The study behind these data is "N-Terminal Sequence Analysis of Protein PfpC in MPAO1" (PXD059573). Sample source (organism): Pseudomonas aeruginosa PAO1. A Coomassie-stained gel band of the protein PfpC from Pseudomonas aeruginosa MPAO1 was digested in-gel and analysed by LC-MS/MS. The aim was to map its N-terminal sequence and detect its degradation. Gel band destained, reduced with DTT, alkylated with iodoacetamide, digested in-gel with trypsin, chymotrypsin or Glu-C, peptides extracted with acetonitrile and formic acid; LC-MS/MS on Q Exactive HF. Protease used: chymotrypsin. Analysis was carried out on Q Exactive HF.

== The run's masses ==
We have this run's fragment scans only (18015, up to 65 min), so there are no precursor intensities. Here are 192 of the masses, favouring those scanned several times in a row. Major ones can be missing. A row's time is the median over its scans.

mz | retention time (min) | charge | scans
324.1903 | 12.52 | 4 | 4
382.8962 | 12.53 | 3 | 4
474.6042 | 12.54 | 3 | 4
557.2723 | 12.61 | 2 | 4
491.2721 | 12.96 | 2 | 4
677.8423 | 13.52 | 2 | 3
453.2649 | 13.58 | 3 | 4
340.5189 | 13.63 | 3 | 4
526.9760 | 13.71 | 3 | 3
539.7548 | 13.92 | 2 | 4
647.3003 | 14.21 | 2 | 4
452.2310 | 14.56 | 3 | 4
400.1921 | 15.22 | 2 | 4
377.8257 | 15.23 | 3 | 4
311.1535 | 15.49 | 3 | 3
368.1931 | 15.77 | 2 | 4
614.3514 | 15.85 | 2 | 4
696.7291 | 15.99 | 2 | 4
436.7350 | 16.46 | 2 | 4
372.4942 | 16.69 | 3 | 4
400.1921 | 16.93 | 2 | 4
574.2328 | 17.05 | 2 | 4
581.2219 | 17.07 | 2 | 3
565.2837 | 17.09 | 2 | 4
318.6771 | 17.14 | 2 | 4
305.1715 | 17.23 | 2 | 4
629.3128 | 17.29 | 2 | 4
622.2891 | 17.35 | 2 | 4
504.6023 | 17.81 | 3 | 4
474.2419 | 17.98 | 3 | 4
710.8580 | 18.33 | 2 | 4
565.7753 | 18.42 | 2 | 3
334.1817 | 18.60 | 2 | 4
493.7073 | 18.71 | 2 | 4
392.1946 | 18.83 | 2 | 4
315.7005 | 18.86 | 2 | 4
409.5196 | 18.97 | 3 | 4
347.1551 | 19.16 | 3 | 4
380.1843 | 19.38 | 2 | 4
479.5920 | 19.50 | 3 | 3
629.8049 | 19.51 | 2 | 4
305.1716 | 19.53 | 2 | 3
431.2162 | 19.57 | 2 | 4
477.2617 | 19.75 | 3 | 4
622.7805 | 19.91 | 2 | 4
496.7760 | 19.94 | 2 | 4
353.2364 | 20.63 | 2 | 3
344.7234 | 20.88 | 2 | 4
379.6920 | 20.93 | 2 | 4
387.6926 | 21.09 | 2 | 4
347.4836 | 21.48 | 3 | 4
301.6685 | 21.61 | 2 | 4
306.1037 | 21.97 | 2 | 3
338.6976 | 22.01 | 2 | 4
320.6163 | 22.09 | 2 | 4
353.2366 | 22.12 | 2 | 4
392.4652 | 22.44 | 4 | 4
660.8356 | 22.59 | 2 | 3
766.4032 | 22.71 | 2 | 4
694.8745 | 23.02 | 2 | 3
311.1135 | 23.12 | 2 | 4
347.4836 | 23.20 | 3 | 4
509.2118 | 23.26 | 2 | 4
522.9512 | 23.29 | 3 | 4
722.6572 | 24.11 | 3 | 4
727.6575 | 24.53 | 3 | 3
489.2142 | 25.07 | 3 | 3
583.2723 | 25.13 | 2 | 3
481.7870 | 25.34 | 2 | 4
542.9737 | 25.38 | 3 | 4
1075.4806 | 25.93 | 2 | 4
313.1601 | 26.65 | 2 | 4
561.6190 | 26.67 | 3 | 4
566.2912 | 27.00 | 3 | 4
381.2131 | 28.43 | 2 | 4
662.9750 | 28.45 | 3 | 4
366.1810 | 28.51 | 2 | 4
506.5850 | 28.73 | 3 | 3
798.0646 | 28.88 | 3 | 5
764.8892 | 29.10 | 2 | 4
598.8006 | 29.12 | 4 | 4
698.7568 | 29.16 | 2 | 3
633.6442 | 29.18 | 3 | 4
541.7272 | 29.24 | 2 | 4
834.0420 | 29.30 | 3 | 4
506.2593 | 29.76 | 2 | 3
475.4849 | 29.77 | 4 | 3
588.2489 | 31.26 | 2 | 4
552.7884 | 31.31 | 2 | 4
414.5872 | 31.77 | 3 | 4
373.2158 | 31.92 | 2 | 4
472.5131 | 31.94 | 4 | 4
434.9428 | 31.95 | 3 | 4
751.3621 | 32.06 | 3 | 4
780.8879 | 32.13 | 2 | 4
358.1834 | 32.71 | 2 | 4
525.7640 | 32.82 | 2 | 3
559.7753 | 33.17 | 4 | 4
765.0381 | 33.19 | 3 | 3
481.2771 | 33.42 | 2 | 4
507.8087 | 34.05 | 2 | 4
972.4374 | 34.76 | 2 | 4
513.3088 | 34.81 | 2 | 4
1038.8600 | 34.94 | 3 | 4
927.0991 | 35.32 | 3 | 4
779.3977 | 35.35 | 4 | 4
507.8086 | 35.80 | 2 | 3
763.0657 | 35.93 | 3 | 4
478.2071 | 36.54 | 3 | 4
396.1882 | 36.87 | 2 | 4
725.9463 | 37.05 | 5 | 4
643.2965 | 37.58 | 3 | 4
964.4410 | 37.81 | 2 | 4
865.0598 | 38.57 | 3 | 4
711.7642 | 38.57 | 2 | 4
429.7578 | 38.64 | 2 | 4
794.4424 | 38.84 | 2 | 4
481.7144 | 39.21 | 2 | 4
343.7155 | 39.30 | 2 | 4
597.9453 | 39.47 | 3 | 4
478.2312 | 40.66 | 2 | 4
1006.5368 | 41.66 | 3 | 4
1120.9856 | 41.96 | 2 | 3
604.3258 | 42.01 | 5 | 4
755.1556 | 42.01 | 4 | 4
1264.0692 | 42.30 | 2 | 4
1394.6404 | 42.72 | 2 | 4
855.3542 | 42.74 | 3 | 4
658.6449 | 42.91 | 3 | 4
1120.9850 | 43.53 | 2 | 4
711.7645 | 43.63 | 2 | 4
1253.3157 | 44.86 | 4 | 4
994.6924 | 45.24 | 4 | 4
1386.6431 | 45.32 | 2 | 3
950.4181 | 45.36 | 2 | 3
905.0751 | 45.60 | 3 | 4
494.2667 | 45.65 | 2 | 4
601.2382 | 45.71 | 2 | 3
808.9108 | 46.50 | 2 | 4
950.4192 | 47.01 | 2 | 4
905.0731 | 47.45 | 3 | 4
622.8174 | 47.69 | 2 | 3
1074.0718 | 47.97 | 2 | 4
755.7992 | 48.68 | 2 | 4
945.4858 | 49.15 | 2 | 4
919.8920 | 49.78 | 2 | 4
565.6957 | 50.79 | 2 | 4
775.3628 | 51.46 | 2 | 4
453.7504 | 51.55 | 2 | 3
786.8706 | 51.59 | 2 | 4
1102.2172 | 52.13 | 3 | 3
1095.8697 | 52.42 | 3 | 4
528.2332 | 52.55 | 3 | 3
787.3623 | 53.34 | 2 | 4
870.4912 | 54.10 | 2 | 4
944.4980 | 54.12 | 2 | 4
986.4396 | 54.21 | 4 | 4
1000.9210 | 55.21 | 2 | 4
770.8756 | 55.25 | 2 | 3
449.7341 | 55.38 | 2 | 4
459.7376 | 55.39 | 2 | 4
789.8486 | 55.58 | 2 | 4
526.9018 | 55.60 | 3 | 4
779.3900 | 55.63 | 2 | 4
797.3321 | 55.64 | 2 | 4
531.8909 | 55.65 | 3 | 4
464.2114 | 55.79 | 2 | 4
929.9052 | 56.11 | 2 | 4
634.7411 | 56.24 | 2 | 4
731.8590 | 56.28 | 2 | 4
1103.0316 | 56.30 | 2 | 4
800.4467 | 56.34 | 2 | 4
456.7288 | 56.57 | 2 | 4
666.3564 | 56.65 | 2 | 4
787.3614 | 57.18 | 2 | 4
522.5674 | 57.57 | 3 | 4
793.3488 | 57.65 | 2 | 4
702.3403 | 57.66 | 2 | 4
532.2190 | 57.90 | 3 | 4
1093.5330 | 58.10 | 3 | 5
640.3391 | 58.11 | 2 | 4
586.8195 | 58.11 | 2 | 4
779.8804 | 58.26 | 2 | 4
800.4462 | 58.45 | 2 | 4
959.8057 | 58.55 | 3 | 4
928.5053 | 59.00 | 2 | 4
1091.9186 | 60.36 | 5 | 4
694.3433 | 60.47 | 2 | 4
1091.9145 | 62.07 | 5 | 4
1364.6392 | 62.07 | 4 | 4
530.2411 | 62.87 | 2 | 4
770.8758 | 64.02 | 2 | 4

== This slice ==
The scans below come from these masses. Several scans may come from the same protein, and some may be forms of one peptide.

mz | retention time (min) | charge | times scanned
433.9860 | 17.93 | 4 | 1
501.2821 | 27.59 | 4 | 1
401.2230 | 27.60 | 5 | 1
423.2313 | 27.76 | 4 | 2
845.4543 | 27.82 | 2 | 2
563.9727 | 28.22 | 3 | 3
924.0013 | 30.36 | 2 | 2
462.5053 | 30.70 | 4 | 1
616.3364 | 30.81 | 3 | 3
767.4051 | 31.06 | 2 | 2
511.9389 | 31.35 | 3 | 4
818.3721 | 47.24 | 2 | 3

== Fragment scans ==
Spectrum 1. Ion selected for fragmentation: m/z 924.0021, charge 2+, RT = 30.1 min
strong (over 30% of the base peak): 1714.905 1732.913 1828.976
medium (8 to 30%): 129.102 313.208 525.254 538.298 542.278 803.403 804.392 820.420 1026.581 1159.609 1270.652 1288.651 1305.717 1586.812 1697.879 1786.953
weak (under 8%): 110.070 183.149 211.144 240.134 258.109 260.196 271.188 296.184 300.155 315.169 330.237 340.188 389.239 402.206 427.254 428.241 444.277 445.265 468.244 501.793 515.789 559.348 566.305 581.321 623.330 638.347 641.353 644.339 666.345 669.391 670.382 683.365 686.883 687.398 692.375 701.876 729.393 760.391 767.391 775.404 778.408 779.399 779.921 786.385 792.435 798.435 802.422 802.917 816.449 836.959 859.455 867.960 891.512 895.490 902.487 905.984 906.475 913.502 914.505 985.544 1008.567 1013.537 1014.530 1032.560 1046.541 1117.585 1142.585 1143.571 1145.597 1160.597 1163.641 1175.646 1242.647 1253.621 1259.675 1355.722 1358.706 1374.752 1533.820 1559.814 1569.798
Peak identities: 260.196 y2 +KL; 389.239 y3 +E; 559.348 y5 +IG; 687.398 y6 +Q; 816.449 y7 +E; 1026.581 y9 +PI; 1163.641 y10 +H; 1305.717 y12 +AA; 1533.820 y14 +NN; 767.391 y14^2+; 313.208 b2 +RR; 427.254 b3 +N; 683.365 b6 +NAA; 820.420 b7 +H; 515.789 b9^2+ +PI; 1159.609 b10 +E; 644.339 b11^2+ +Q; 729.393 b13^2+ +IG; 1586.812 b14 +E; 1714.905 b15 +K; 669.391 y6-18; 670.382 y6-17; 798.435 y7-18; 1008.567 y9-18; 701.876 y13-17^2+; 296.184 b2-17; 666.345 b6-17; 802.422 b7-18; 803.403 b7-17; 1013.537 b9-17; 1142.585 b10-17; 1270.652 b11-17; 692.375 b12-17^2+; 1569.798 b14-17; 1697.879 b15-17; 792.435 a7; 914.505 prec-18^2+; 183.149 int(PI-28); 211.144 int(PI); 258.109 int(EQ); 300.155 int(IGE); 315.169 int(GEK); 340.188 int(PIE); 468.244 int(PIEQ); 638.347 int(PIEQIG); 110.070 imm. H
Call: RRNNAAHPIEQIGEKL with an M+1 precursor, probability 90%

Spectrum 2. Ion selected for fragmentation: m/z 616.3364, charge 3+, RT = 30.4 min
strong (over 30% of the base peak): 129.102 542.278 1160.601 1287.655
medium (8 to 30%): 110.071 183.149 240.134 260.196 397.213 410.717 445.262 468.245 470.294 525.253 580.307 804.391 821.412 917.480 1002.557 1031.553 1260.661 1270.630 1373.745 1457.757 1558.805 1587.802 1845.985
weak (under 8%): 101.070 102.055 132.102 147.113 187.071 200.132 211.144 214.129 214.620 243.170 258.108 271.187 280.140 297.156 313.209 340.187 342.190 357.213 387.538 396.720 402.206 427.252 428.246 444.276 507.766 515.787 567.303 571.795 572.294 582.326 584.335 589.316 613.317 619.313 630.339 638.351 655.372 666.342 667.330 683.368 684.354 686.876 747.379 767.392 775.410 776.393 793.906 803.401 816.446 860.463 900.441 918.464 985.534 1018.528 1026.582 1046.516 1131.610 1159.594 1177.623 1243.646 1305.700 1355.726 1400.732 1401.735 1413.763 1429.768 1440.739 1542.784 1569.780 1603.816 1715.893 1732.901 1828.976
Peak identities: 132.102 y1 +L; 260.196 y2 +K; 816.446 y7; 1026.582 y9 +PI; 582.326 y10^2+ +H; 313.209 b2 +RR; 427.252 b3 +N; 214.129 b3^2+; 542.278 b4 +N[Deamidated]; 613.317 b5 +A; 684.354 b6 +A; 821.412 b7 +H; 918.464 b8 +P; 1031.553 b9 +I; 1160.601 b10 +E; 1401.735 b12 +QI; 1587.802 b14 +GE; 1715.893 b15 +K; 243.170 y2-17; 428.246 y4-18; 525.253 b4-17; 666.342 b6-18; 667.330 b6-17; 803.401 b7-18; 804.391 b7-17; 402.206 b7-18^2+; 507.766 b9-17^2+; 571.795 b10-18^2+; 1270.630 b11-18; 1440.739 b13-18; 1569.780 b14-18; 1373.745 a12; 183.149 int(PI-28); 187.071 int(N[Deamidated]A); 211.144 int(PI); 258.108 int(EQ); 280.140 int(AAH); 340.187 int(PIE); 468.245 int(PIEQ); 638.351 int(PIEQIG); 101.070 imm. Q; 102.055 imm. E; 110.071 imm. H
Call: RRNN[Deamidated]AAHPIEQIGEKL, probability 85%

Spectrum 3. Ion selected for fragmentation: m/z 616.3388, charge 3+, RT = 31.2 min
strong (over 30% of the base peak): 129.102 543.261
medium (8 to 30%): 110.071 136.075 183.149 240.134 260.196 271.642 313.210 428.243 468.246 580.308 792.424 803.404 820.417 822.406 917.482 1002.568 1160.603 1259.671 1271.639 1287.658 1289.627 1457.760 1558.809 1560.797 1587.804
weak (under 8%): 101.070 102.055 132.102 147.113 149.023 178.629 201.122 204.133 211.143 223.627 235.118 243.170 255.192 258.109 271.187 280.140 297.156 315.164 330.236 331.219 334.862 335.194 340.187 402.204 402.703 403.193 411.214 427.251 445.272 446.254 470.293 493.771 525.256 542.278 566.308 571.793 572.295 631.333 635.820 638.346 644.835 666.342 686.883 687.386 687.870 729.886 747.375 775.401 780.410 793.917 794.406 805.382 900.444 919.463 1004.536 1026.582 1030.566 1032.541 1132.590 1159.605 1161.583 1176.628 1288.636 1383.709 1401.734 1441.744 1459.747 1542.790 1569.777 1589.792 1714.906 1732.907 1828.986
Peak identities: 132.102 y1 +L; 260.196 y2 +K; 446.254 y4 +GE; 1026.582 y9; 313.210 b2 +RR; 427.251 b3 +N; 820.417 b7; 917.482 b8 +P; 1030.566 b9 +I; 1159.605 b10 +E; 580.308 b10^2+; 1287.658 b11 +Q; 1457.760 b13 +IG; 793.917 b14^2+ +E; 1714.906 b15 +K; 243.170 y2-17; 428.243 y4-18; 335.194 y6-18^2+; 1401.734 y13-18; 666.342 b6-17; 803.404 b7-17; 402.204 b7-17^2+; 900.444 b8-17; 571.793 b10-17^2+; 635.820 b11-17^2+; 1383.709 b12-17; 1569.777 b14-17; 1002.568 a9; 1259.671 a11; 280.140 int(AAH); 297.156 int(GEK-18); 315.164 int(GEK); 340.187 int(PIE); 468.246 int(PIEQ); 638.346 int(PIEQIG); 101.070 imm. Q; 102.055 imm. E; 110.071 imm. H; 402.703 b7-17^2+ isotope; 572.295 b10-17^2+ isotope; 1160.603 b10 isotope
Call: RRNNAAHPIEQIGEKL with an M+1 precursor, probability 85%; RRNN[Deamidated]AAHPIEQIGEKL, probability 10%
Deamidation and a 13C precursor both add about 1 Da.

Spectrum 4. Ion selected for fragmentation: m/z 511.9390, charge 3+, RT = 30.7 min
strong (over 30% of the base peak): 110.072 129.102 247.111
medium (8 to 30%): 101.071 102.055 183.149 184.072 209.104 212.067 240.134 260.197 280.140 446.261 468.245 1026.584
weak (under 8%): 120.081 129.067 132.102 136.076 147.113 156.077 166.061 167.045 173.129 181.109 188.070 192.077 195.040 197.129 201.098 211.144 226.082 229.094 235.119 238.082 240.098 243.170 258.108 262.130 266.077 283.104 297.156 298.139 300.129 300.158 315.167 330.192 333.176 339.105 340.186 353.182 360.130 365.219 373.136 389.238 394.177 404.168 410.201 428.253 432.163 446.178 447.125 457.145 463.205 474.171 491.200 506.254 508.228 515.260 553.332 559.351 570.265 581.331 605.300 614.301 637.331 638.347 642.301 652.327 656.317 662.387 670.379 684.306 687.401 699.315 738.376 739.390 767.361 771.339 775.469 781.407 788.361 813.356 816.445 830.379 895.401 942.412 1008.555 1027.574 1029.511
Relative to scan 2, the neutral mass is about 313.19 Da lighter. The peaks in common include scan 2's y1, y2, y7 and y9. Shifted by that mass: that scan's b4 to 229.094 (b2 here), b5 to 300.129 (b3 here), b7 to 508.228 (b5 here).
Peak identities: 132.102 y1 +L; 260.197 y2 +K; 389.238 y3 +E; 446.261 y4 +G; 559.351 y5 +I; 687.401 y6 +Q; 816.445 y7 +E; 1026.584 y9 +PI; 229.094 b2 +NN; 300.129 b3 +A; 508.228 b5 +AH; 243.170 y2-17; 428.253 y4-18; 670.379 y6-17; 212.067 b2-17; 283.104 b3-17; 491.200 b5-17; 830.379 b8-17; 201.098 a2; 280.140 int(AAH); 297.156 int(GEK-18); 300.158 int(IGE); 315.167 int(GEK); 340.186 int(PIE); 468.245 int(PIEQ); 581.331 int(PIEQI); 638.347 int(PIEQIG); 101.071 imm. Q; 102.055 imm. E; 110.072 imm. H
Call: NNAAHPIEQIGEKL, probability 99%

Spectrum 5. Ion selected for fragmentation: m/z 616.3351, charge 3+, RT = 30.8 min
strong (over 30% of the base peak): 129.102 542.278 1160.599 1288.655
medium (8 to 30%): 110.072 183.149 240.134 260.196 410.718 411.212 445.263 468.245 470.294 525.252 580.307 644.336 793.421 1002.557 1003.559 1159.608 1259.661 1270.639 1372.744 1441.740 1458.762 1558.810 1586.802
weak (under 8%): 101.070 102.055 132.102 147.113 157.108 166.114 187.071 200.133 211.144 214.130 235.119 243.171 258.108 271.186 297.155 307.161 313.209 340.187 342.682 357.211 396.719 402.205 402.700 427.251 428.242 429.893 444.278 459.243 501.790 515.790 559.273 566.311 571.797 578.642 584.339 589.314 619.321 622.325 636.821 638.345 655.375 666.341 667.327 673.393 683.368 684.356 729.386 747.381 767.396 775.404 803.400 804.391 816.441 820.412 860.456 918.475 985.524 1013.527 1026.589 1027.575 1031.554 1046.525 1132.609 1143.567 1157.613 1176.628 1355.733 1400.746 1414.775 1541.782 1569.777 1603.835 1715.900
Same precursor as scan 2 and at about the same time. Shared peaks include that scan's b8, b9, b10, b15, y1, y2, y7 and y9.
Peak identities: 132.102 y1 +L; 260.196 y2 +K; 816.441 y7; 1026.589 y9 +PI; 313.209 b2 +RR; 157.108 b2^2+; 427.251 b3 +N; 214.130 b3^2+; 542.278 b4 +N[Deamidated]; 307.161 b5^2+ +A; 684.356 b6 +A; 342.682 b6^2+; 411.212 b7^2+ +H; 918.475 b8 +P; 1031.554 b9 +I; 1160.599 b10 +E; 1288.655 b11 +Q; 1458.762 b13 +IG; 1715.900 b15 +EK; 243.171 y2-17; 525.252 b4-17; 666.341 b6-18; 667.327 b6-17; 803.400 b7-18; 804.391 b7-17; 402.205 b7-18^2+; 402.700 b7-17^2+; 1013.527 b9-18; 1143.567 b10-17; 571.797 b10-18^2+; 1270.639 b11-18; 1441.740 b13-17; 1569.777 b14-18; 1003.559 a9; 183.149 int(PI-28); 187.071 int(N[Deamidated]A); 211.144 int(PI); 235.119 int(HP); 258.108 int(EQ); 340.187 int(PIE); 468.245 int(PIEQ); 101.070 imm. Q; 102.055 imm. E; 110.072 imm. H
Call: RRNN[Deamidated]AAHPIEQIGEKL, probability 90%; RRN[Deamidated]NAAHPIEQIGEKL, probability 10%
The doubt is over which residue is modified.

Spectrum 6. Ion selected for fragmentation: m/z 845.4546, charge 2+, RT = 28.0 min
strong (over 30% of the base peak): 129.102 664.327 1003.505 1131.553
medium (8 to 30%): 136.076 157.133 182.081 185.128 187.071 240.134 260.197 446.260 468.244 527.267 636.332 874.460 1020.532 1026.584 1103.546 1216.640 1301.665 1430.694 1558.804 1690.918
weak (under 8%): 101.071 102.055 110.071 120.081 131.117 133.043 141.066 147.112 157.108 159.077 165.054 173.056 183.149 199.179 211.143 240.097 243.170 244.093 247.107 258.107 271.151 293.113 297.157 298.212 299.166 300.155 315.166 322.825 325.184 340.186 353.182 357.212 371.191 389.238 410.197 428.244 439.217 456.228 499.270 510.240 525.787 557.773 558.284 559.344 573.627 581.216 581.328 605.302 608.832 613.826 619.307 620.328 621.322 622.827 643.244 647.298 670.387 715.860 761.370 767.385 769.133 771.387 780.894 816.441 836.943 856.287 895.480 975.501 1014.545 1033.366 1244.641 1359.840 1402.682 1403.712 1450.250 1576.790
Relative to scan 4, this peptide measures about 156.10 Da heavier. The peaks in common include scan 4's y2, y3, y4, y5, y7 and y9. Shifted by that mass: that scan's b3 to 456.228 (b4 here), b5 to 664.327 (b6 here).
Peak identities: 260.197 y2 +KL; 389.238 y3 +E; 446.260 y4 +G; 559.344 y5 +I; 816.441 y7 +EQ; 1026.584 y9 +PI; 271.151 b2 +RN; 456.228 b4 +NA; 527.267 b5 +A; 664.327 b6 +H; 761.370 b7 +P; 874.460 b8 +I; 1003.505 b9 +E; 1131.553 b10 +Q; 1244.641 b11 +I; 622.827 b11^2+; 1301.665 b12 +G; 1430.694 b13 +E; 715.860 b13^2+; 1558.804 b14 +K; 243.170 y2-17; 428.244 y4-18; 608.832 y11-18^2+; 510.240 b5-17; 647.298 b6-17; 557.773 b10-17^2+; 613.826 b11-18^2+; 771.387 b14-17^2+; 499.270 a5; 636.332 a6; 836.943 prec-17^2+; 159.077 int(GE-28); 183.149 int(PI-28); 187.071 int(GE); 211.143 int(PI); 240.097 int(EQ-18); 258.107 int(EQ); 297.157 int(GEK-18); 300.155 int(IGE); 315.166 int(GEK); 340.186 int(PIE); 353.182 int(IEQ-18); 371.191 int(IEQ); 468.244 int(PIEQ); 581.328 int(PIEQI); 101.071 imm. Q; 102.055 imm. E; 110.071 imm. H
Call: RNNAAHPIEQIGEKL, probability 99%

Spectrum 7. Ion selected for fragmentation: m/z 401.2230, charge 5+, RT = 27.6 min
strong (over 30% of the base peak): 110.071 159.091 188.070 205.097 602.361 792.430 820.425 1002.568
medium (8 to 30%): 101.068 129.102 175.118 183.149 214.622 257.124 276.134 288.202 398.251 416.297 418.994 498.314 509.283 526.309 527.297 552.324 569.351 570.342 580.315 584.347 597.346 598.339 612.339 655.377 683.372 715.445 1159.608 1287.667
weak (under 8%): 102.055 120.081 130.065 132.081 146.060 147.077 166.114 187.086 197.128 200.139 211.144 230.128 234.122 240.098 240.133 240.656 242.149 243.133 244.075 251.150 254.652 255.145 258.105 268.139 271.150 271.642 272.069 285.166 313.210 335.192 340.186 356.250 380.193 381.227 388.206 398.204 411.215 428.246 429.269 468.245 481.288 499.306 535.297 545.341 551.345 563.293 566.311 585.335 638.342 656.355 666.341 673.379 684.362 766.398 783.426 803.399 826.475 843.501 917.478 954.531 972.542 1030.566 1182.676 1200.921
Peak identities: 175.118 y1 +R; 288.202 y2 +L; 416.297 y3 +K; 545.341 y4 +E; 602.361 y5 +G; 715.445 y6 +I; 843.501 y7 +Q; 972.542 y8 +E; 1182.676 y10 +PI; 313.210 b2 +RR; 271.150 b4^2+ +NN; 612.339 b5 +A; 683.372 b6 +A; 820.425 b7 +H; 917.478 b8 +P; 1030.566 b9 +I; 1159.608 b10 +E; 580.315 b10^2+; 1287.667 b11 +Q; 200.139 y3-17^2+; 584.347 y5-18; 585.335 y5-17; 826.475 y7-17; 954.531 y8-18; 666.341 b6-17; 803.399 b7-17; 655.377 a6; 792.430 a7; 1002.568 a9; 257.124 int(NAA); 340.186 int(PIE); 428.246 int(IGEK); 468.245 int(PIEQ); 102.055 imm. E; 110.071 imm. H
Call: RRNNAAHPIEQIGEKLR, probability 90%

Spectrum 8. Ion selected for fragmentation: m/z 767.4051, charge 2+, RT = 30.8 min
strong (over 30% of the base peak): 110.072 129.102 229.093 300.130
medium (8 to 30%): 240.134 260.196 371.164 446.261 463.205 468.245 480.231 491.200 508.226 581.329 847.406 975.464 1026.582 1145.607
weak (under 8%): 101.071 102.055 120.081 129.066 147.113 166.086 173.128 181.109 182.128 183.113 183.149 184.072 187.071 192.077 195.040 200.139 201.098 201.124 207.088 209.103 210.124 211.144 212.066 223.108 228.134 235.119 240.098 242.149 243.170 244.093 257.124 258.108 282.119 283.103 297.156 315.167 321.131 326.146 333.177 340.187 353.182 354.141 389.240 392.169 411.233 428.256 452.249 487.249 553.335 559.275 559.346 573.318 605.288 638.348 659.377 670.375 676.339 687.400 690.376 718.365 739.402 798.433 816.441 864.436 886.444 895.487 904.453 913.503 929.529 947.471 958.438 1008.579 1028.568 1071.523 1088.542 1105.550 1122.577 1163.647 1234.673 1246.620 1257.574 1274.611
Same neutral mass as scan 4, in a different charge state and at about the same time. Shared peaks include scan 4's b5, y2, y3, y4, y5, y6, y7 and y9.
Peak identities: 260.196 y2 +KL; 389.240 y3 +E; 446.261 y4 +G; 559.346 y5 +I; 687.400 y6 +Q; 816.441 y7 +E; 929.529 y8 +I; 1026.582 y9 +P; 1163.647 y10 +H; 1234.673 y11 +A; 229.093 b2 +NN; 300.130 b3 +A; 371.164 b4 +A; 508.226 b5 +H; 718.365 b7 +PI; 847.406 b8 +E; 975.464 b9 +Q; 1088.542 b10 +I; 1274.611 b12 +GE; 243.170 y2-17; 670.375 y6-17; 798.433 y7-18; 1008.579 y9-18; 573.318 y10-18^2+; 212.066 b2-17; 282.119 b3-18; 283.103 b3-17; 354.141 b4-17; 491.200 b5-17; 958.438 b9-17; 1071.523 b10-17; 1257.574 b12-17; 201.098 a2; 480.231 a5; 947.471 a9; 1246.620 a12; 181.109 int(AH-28); 183.149 int(PI-28); 187.071 int(GE); 209.103 int(AH); 211.144 int(PI); 235.119 int(HP); 240.098 int(EQ-18); 242.149 int(QI); 257.124 int(NAA); 258.108 int(EQ); 297.156 int(GEK-18); 315.167 int(GEK); 340.187 int(PIE); 468.245 int(PIEQ); 581.329 int(PIEQI); 638.348 int(PIEQIG); 101.071 imm. Q; 102.055 imm. E; 110.072 imm. H
Call: NNAAHPIEQIGEKL, probability 99%

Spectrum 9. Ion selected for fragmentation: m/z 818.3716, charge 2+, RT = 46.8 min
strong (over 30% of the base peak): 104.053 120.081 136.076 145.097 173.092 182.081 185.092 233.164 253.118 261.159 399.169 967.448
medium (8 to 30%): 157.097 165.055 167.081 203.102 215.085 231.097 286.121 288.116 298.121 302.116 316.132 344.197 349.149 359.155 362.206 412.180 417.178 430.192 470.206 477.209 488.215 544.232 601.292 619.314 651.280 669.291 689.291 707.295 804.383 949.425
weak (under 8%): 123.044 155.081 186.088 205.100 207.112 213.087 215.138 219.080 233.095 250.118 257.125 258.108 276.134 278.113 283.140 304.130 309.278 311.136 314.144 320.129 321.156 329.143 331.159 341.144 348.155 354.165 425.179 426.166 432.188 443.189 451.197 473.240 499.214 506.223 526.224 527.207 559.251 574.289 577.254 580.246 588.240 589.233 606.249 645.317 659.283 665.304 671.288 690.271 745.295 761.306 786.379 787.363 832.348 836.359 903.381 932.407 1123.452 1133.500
Peak identities: 182.081 y1 +Y; 253.118 y2 +A; 354.165 y3 +T; 669.291 y6 +PSM; 832.348 y7 +Y; 261.159 b2 +FI; 362.206 b3 +T; 619.314 b6 +EGA; 804.383 b8 +AN; 967.448 b9 +Y; 651.280 y6-18; 344.197 b3-18; 473.240 b4-18; 601.292 b6-18; 786.379 b8-18; 787.363 b8-17; 233.164 a2; 145.097 int(TA-28); 155.081 int(TA-18); 157.097 int(PS-28); 167.081 int(PS-18); 173.092 int(TA); 185.092 int(PS); 186.088 int(AN); 203.102 int(TE-28); 205.100 int(MT-28); 213.087 int(TE-18); 215.085 int(MT-18); 215.138 int(IT); 219.080 int(SM); 231.097 int(TE); 233.095 int(MT); 250.118 int(NY-28); 257.125 int(AAN); 258.108 int(EGA); 278.113 int(NY); 286.121 int(MTA-18); 288.116 int(TEG); 298.121 int(PSM-18); 302.116 int(SMT-18); 304.130 int(MTA); 314.144 int(GAAN); 316.132 int(PSM); 320.129 int(SMT); 329.143 int(EGAA); 348.155 int(YPS); 349.149 int(ANY); 359.155 int(TEGA); 417.178 int(PSMT); 488.215 int(PSMTA); 104.053 imm. M; 120.081 imm. F; 136.076 imm. Y
Call: FITEGAANYPSMTAY, probability 99%

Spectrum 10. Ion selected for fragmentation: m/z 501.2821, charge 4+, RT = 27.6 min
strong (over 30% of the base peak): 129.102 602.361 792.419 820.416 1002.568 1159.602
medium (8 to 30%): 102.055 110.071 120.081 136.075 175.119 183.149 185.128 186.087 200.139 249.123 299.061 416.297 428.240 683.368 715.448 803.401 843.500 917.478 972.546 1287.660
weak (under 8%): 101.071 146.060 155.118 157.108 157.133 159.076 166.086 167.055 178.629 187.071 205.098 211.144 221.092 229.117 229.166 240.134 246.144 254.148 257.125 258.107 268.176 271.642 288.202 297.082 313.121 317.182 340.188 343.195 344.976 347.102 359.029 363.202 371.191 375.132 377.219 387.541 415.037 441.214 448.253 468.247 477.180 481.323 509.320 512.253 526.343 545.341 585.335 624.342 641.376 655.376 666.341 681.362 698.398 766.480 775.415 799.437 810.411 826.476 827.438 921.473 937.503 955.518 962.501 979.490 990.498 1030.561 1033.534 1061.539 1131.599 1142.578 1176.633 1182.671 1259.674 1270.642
The same neutral mass as scan 7, at another charge and at about the same time. Recurring here: scan 7's y2, y3, y4, y5, y6, y7, y8 and y10.
Peak identities: 175.119 y1 +R; 288.202 y2 +L; 416.297 y3 +K; 545.341 y4 +E; 602.361 y5 +G; 715.448 y6 +I; 843.500 y7 +Q; 972.546 y8 +E; 1182.671 y10 +PI; 157.108 b2^2+ +RR; 683.368 b6; 917.478 b8 +HP; 1030.561 b9 +I; 1159.602 b10 +E; 1287.660 b11 +Q; 200.139 y3-17^2+; 585.335 y5-17; 826.476 y7-17; 955.518 y8-17; 666.341 b6-17; 803.401 b7-17; 1142.578 b10-17; 1270.642 b11-17; 655.376 a6; 1002.568 a9; 1259.674 a11; 257.125 int(NAA); 340.188 int(PIE); 371.191 int(IEQ); 468.247 int(PIEQ); 101.071 imm. Q; 102.055 imm. E; 110.071 imm. H
Call: RRNNAAHPIEQIGEKLR, probability 99%

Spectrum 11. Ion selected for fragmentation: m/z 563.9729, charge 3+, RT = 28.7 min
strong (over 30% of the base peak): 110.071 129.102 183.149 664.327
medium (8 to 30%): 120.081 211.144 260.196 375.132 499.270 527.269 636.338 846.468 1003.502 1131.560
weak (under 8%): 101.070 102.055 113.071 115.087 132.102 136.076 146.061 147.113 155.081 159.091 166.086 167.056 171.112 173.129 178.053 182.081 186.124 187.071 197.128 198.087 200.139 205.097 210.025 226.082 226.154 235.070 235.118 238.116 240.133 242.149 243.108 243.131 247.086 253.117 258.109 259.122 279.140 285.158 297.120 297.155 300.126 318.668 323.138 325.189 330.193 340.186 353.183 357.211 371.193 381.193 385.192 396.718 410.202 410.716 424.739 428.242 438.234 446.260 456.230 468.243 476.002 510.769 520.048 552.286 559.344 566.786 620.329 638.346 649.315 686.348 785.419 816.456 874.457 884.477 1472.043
The same neutral mass as scan 6, at another charge. Recurring here: that scan's b6, b8, b9, b10, y2, y4, y5 and y7.
Peak identities: 132.102 y1 +L; 260.196 y2 +K; 446.260 y4 +GE; 559.344 y5 +I; 816.456 y7 +EQ; 385.192 b3 +RNN; 456.230 b4 +A; 527.269 b5 +A; 664.327 b6 +H; 381.193 b7^2+ +P; 874.457 b8 +I; 1003.502 b9 +E; 1131.560 b10 +Q; 499.270 a5; 846.468 a8; 340.186 int(PIE); 353.183 int(IEQ-18); 371.193 int(IEQ); 468.243 int(PIEQ); 638.346 int(PIEQIG); 101.070 imm. Q; 102.055 imm. E; 110.071 imm. H
Call: RNNAAHPIEQIGEKL, probability 99%

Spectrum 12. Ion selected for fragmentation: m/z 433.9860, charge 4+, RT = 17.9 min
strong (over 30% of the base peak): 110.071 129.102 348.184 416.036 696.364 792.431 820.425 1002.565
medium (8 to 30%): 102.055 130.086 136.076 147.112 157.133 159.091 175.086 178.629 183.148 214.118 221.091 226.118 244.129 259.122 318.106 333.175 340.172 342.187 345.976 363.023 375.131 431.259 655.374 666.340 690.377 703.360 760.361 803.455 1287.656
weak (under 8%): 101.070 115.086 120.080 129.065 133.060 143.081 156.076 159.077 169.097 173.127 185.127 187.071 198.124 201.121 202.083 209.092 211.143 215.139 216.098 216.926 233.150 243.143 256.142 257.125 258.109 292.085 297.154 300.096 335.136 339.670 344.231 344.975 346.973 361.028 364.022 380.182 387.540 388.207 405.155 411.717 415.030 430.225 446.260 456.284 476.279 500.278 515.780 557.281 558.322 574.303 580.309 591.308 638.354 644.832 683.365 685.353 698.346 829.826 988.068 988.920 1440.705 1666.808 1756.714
Against scan 7, the neutral mass is about 269.16 Da lighter. The peaks in common include that scan's b6, b7, b10^2+ and b11.
Peak identities: 147.112 y1 +K; 333.175 y3 +GE; 446.260 y4 +I; 703.360 y6 +EQ; 683.365 b6; 342.187 b6^2+; 820.425 b7 +H; 515.780 b9^2+ +PI; 580.309 b10^2+ +E; 1287.656 b11 +Q; 129.102 y1-18; 130.086 y1-17; 685.353 y6-18; 644.832 y12-18^2+; 666.340 b6-17; 655.374 a6; 792.431 a7; 257.125 int(NAA); 101.070 imm. Q; 102.055 imm. E; 110.071 imm. H
Call: RRNNAAHPIEQIGEK, probability 99%

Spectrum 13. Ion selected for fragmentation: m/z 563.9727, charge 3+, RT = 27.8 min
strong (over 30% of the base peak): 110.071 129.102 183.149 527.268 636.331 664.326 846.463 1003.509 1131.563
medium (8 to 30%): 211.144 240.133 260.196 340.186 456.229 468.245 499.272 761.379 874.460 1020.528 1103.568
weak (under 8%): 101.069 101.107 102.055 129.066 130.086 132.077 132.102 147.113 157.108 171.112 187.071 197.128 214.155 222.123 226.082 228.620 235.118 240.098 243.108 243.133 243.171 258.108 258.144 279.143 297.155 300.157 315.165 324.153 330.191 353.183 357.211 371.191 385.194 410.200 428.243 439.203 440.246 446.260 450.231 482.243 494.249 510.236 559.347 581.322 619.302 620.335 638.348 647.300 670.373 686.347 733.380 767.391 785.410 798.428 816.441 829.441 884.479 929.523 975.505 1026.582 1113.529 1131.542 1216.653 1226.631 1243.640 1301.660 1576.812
Same precursor as scan 11. Recurring here: scan 11's b8, b9, b10, y1, y2, y4, y5 and y7.
Peak identities: 132.102 y1 +L; 260.196 y2 +K; 446.260 y4 +GE; 559.347 y5 +I; 816.441 y7 +EQ; 929.523 y8 +I; 1026.582 y9 +P; 385.194 b3 +RNN; 456.229 b4 +A; 228.620 b4^2+; 527.268 b5 +A; 664.326 b6 +H; 761.379 b7 +P; 874.460 b8 +I; 1003.509 b9 +E; 1131.563 b10 +Q; 1301.660 b12 +IG; 243.171 y2-17; 670.373 y6-17; 798.428 y7-18; 1216.653 y11-18; 439.203 b4-17; 510.236 b5-17; 647.300 b6-17; 324.153 b6-17^2+; 1226.631 b11-18; 499.272 a5; 636.331 a6; 733.380 a7; 846.463 a8; 975.505 a9; 1103.568 a10; 171.112 int(IG); 183.149 int(PI-28); 187.071 int(GE); 211.144 int(PI); 235.118 int(HP); 240.098 int(EQ-18); 240.133 int(EK-18); 243.133 int(IE); 258.108 int(EQ); 258.144 int(EK); 297.155 int(GEK-18); 300.157 int(IGE); 315.165 int(GEK); 340.186 int(PIE); 353.183 int(IEQ-18); 371.191 int(IEQ); 468.245 int(PIEQ); 638.348 int(PIEQIG); 101.069 imm. Q; 101.107 imm. K; 102.055 imm. E; 110.071 imm. H
Call: RNNAAHPIEQIGEKL, probability 99%

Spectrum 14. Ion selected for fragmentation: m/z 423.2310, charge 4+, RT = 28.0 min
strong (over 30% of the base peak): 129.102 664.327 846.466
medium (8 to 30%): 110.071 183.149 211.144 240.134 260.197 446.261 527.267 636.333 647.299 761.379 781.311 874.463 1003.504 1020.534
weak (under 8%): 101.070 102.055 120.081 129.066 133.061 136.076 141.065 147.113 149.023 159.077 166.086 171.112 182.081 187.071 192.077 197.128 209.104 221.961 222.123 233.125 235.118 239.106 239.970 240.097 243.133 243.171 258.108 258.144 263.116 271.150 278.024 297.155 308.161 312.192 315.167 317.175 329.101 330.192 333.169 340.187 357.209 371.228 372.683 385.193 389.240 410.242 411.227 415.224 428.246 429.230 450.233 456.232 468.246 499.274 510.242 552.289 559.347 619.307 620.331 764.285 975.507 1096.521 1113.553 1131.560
The same neutral mass as scan 6, at another charge and at about the same time. Recurring here: scan 6's b7, b8, b9, b10, y2, y3, y4 and y5.
Peak identities: 260.197 y2 +KL; 389.240 y3 +E; 446.261 y4 +G; 559.347 y5 +I; 271.150 b2 +RN; 385.193 b3 +N; 456.232 b4 +A; 527.267 b5 +A; 664.327 b6 +H; 761.379 b7 +P; 874.463 b8 +I; 1003.504 b9 +E; 1131.560 b10 +Q; 243.171 y2-17; 371.228 y3-18; 428.246 y4-18; 429.230 y4-17; 510.242 b5-17; 647.299 b6-17; 372.683 b7-17^2+; 1113.553 b10-18; 499.274 a5; 636.333 a6; 846.466 a8; 975.507 a9; 159.077 int(GE-28); 171.112 int(IG); 183.149 int(PI-28); 187.071 int(GE); 209.104 int(AH); 211.144 int(PI); 235.118 int(HP); 240.097 int(EQ-18); 240.134 int(EK-18); 243.133 int(IE); 258.108 int(EQ); 258.144 int(EK); 297.155 int(GEK-18); 315.167 int(GEK); 340.187 int(PIE); 468.246 int(PIEQ); 101.070 imm. Q; 102.055 imm. E; 110.071 imm. H
Call: RNNAAHPIEQIGEKL, probability 99%

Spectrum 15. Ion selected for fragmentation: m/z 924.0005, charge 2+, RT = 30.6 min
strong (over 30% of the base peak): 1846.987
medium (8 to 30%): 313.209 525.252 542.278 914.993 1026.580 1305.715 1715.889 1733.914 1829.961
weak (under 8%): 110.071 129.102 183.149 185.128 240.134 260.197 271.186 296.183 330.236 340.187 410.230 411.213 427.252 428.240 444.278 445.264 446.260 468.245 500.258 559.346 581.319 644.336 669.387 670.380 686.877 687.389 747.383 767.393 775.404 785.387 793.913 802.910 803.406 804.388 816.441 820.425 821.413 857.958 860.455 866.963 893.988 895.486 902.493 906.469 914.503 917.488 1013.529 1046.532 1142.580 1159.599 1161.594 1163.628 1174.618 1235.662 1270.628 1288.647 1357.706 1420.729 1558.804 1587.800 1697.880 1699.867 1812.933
Same neutral mass as scan 2, in a different charge state and at about the same time. Recurring here: that scan's b3, b4, b7, b14, b15, y2, y7 and y9.
Peak identities: 260.197 y2 +KL; 446.260 y4 +GE; 559.346 y5 +I; 816.441 y7 +EQ; 1026.580 y9 +PI; 1305.715 y12 +AAH; 1420.729 y13 +N[Deamidated]; 313.209 b2 +RR; 427.252 b3 +N; 542.278 b4 +N[Deamidated]; 821.413 b7 +AAH; 1288.647 b11; 1587.800 b14 +IGE; 1715.889 b15 +K; 669.387 y6-18; 670.380 y6-17; 296.183 b2-17; 410.230 b3-17; 525.252 b4-17; 803.406 b7-18; 804.388 b7-17; 1013.529 b9-18; 1142.580 b10-18; 1270.628 b11-18; 1697.880 b15-18; 914.993 prec-18^2+; 1846.987 prec; 340.187 int(PIE); 468.245 int(PIEQ); 110.071 imm. H
Call: RRNN[Deamidated]AAHPIEQIGEKL, probability 99%

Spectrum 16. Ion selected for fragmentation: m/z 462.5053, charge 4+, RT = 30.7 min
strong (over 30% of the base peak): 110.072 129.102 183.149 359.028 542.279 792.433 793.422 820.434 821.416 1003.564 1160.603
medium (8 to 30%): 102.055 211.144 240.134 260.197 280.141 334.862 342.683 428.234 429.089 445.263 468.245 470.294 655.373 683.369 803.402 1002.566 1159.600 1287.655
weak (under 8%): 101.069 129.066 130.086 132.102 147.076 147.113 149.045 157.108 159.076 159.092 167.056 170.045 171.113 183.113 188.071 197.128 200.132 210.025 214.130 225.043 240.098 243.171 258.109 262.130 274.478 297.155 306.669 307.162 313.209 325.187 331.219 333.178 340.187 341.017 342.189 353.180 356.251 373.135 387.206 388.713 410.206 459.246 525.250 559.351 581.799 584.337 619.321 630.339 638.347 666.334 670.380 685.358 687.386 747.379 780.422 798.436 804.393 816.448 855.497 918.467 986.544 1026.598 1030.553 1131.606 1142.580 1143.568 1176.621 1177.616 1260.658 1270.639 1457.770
Peak identities: 132.102 y1 +L; 260.197 y2 +K; 559.351 y5 +IGE; 816.448 y7 +EQ; 1026.598 y9 +PI; 313.209 b2 +RR; 157.108 b2^2+; 214.130 b3^2+ +N; 306.669 b5^2+ +NA; 683.369 b6 +A; 342.189 b6^2+; 820.434 b7 +H; 459.246 b8^2+ +P; 1030.553 b9 +I; 1159.600 b10 +E; 387.206 b10^3+; 1287.655 b11 +Q; 1457.770 b13 +IG; 243.171 y2-17; 670.380 y6-17; 798.436 y7-18; 666.334 b6-17; 333.178 b6-18^2+; 803.402 b7-17; 1142.580 b10-17; 1270.639 b11-17; 655.373 a6; 792.433 a7; 1002.566 a9; 1131.606 a10; 280.141 int(AAH); 340.187 int(PIE); 468.245 int(PIEQ); 638.347 int(PIEQIG); 102.055 imm. E; 110.072 imm. H; 1003.564 a9 isotope; 1160.603 b10 isotope
Call: RRNNAAHPIEQIGEKL with an M+1 precursor, probability 90%; RRNN[Deamidated]AAHPIEQIGEKL, probability 5%
Deamidation and a 13C precursor both add about 1 Da.

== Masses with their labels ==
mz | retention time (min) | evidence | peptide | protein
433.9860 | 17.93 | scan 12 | RRNNAAHPIEQIGEK | ilvC
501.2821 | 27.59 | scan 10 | RRNNAAHPIEQIGEKLR | ilvC
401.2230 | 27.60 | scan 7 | RRNNAAHPIEQIGEKLR | ilvC
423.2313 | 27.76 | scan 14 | RNNAAHPIEQIGEKL | ilvC
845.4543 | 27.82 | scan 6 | RNNAAHPIEQIGEKL | ilvC
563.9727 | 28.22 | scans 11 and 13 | RNNAAHPIEQIGEKL | ilvC
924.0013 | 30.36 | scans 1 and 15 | RRNN[Deamidated]AAHPIEQIGEKL | ilvC
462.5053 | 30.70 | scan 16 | RRNNAAHPIEQIGEKL with an M+1 precursor | ilvC
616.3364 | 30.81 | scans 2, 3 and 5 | RRNN[Deamidated]AAHPIEQIGEKL (site uncertain) | ilvC
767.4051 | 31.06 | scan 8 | NNAAHPIEQIGEKL | ilvC
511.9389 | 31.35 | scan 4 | NNAAHPIEQIGEKL | ilvC
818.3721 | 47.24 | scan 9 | FITEGAANYPSMTAY | ilvC

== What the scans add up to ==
- Scans 1, 2, 3, 4, 5, 6, 7, 8, 9, 10, 11, 12, 13, 14, 15 and 16: 6 peptides of Ketol-acid reductoisomerase (NADP(+)) (ilvC, Q9HVA2). These scans cover residues 290-321 of its 338 residues.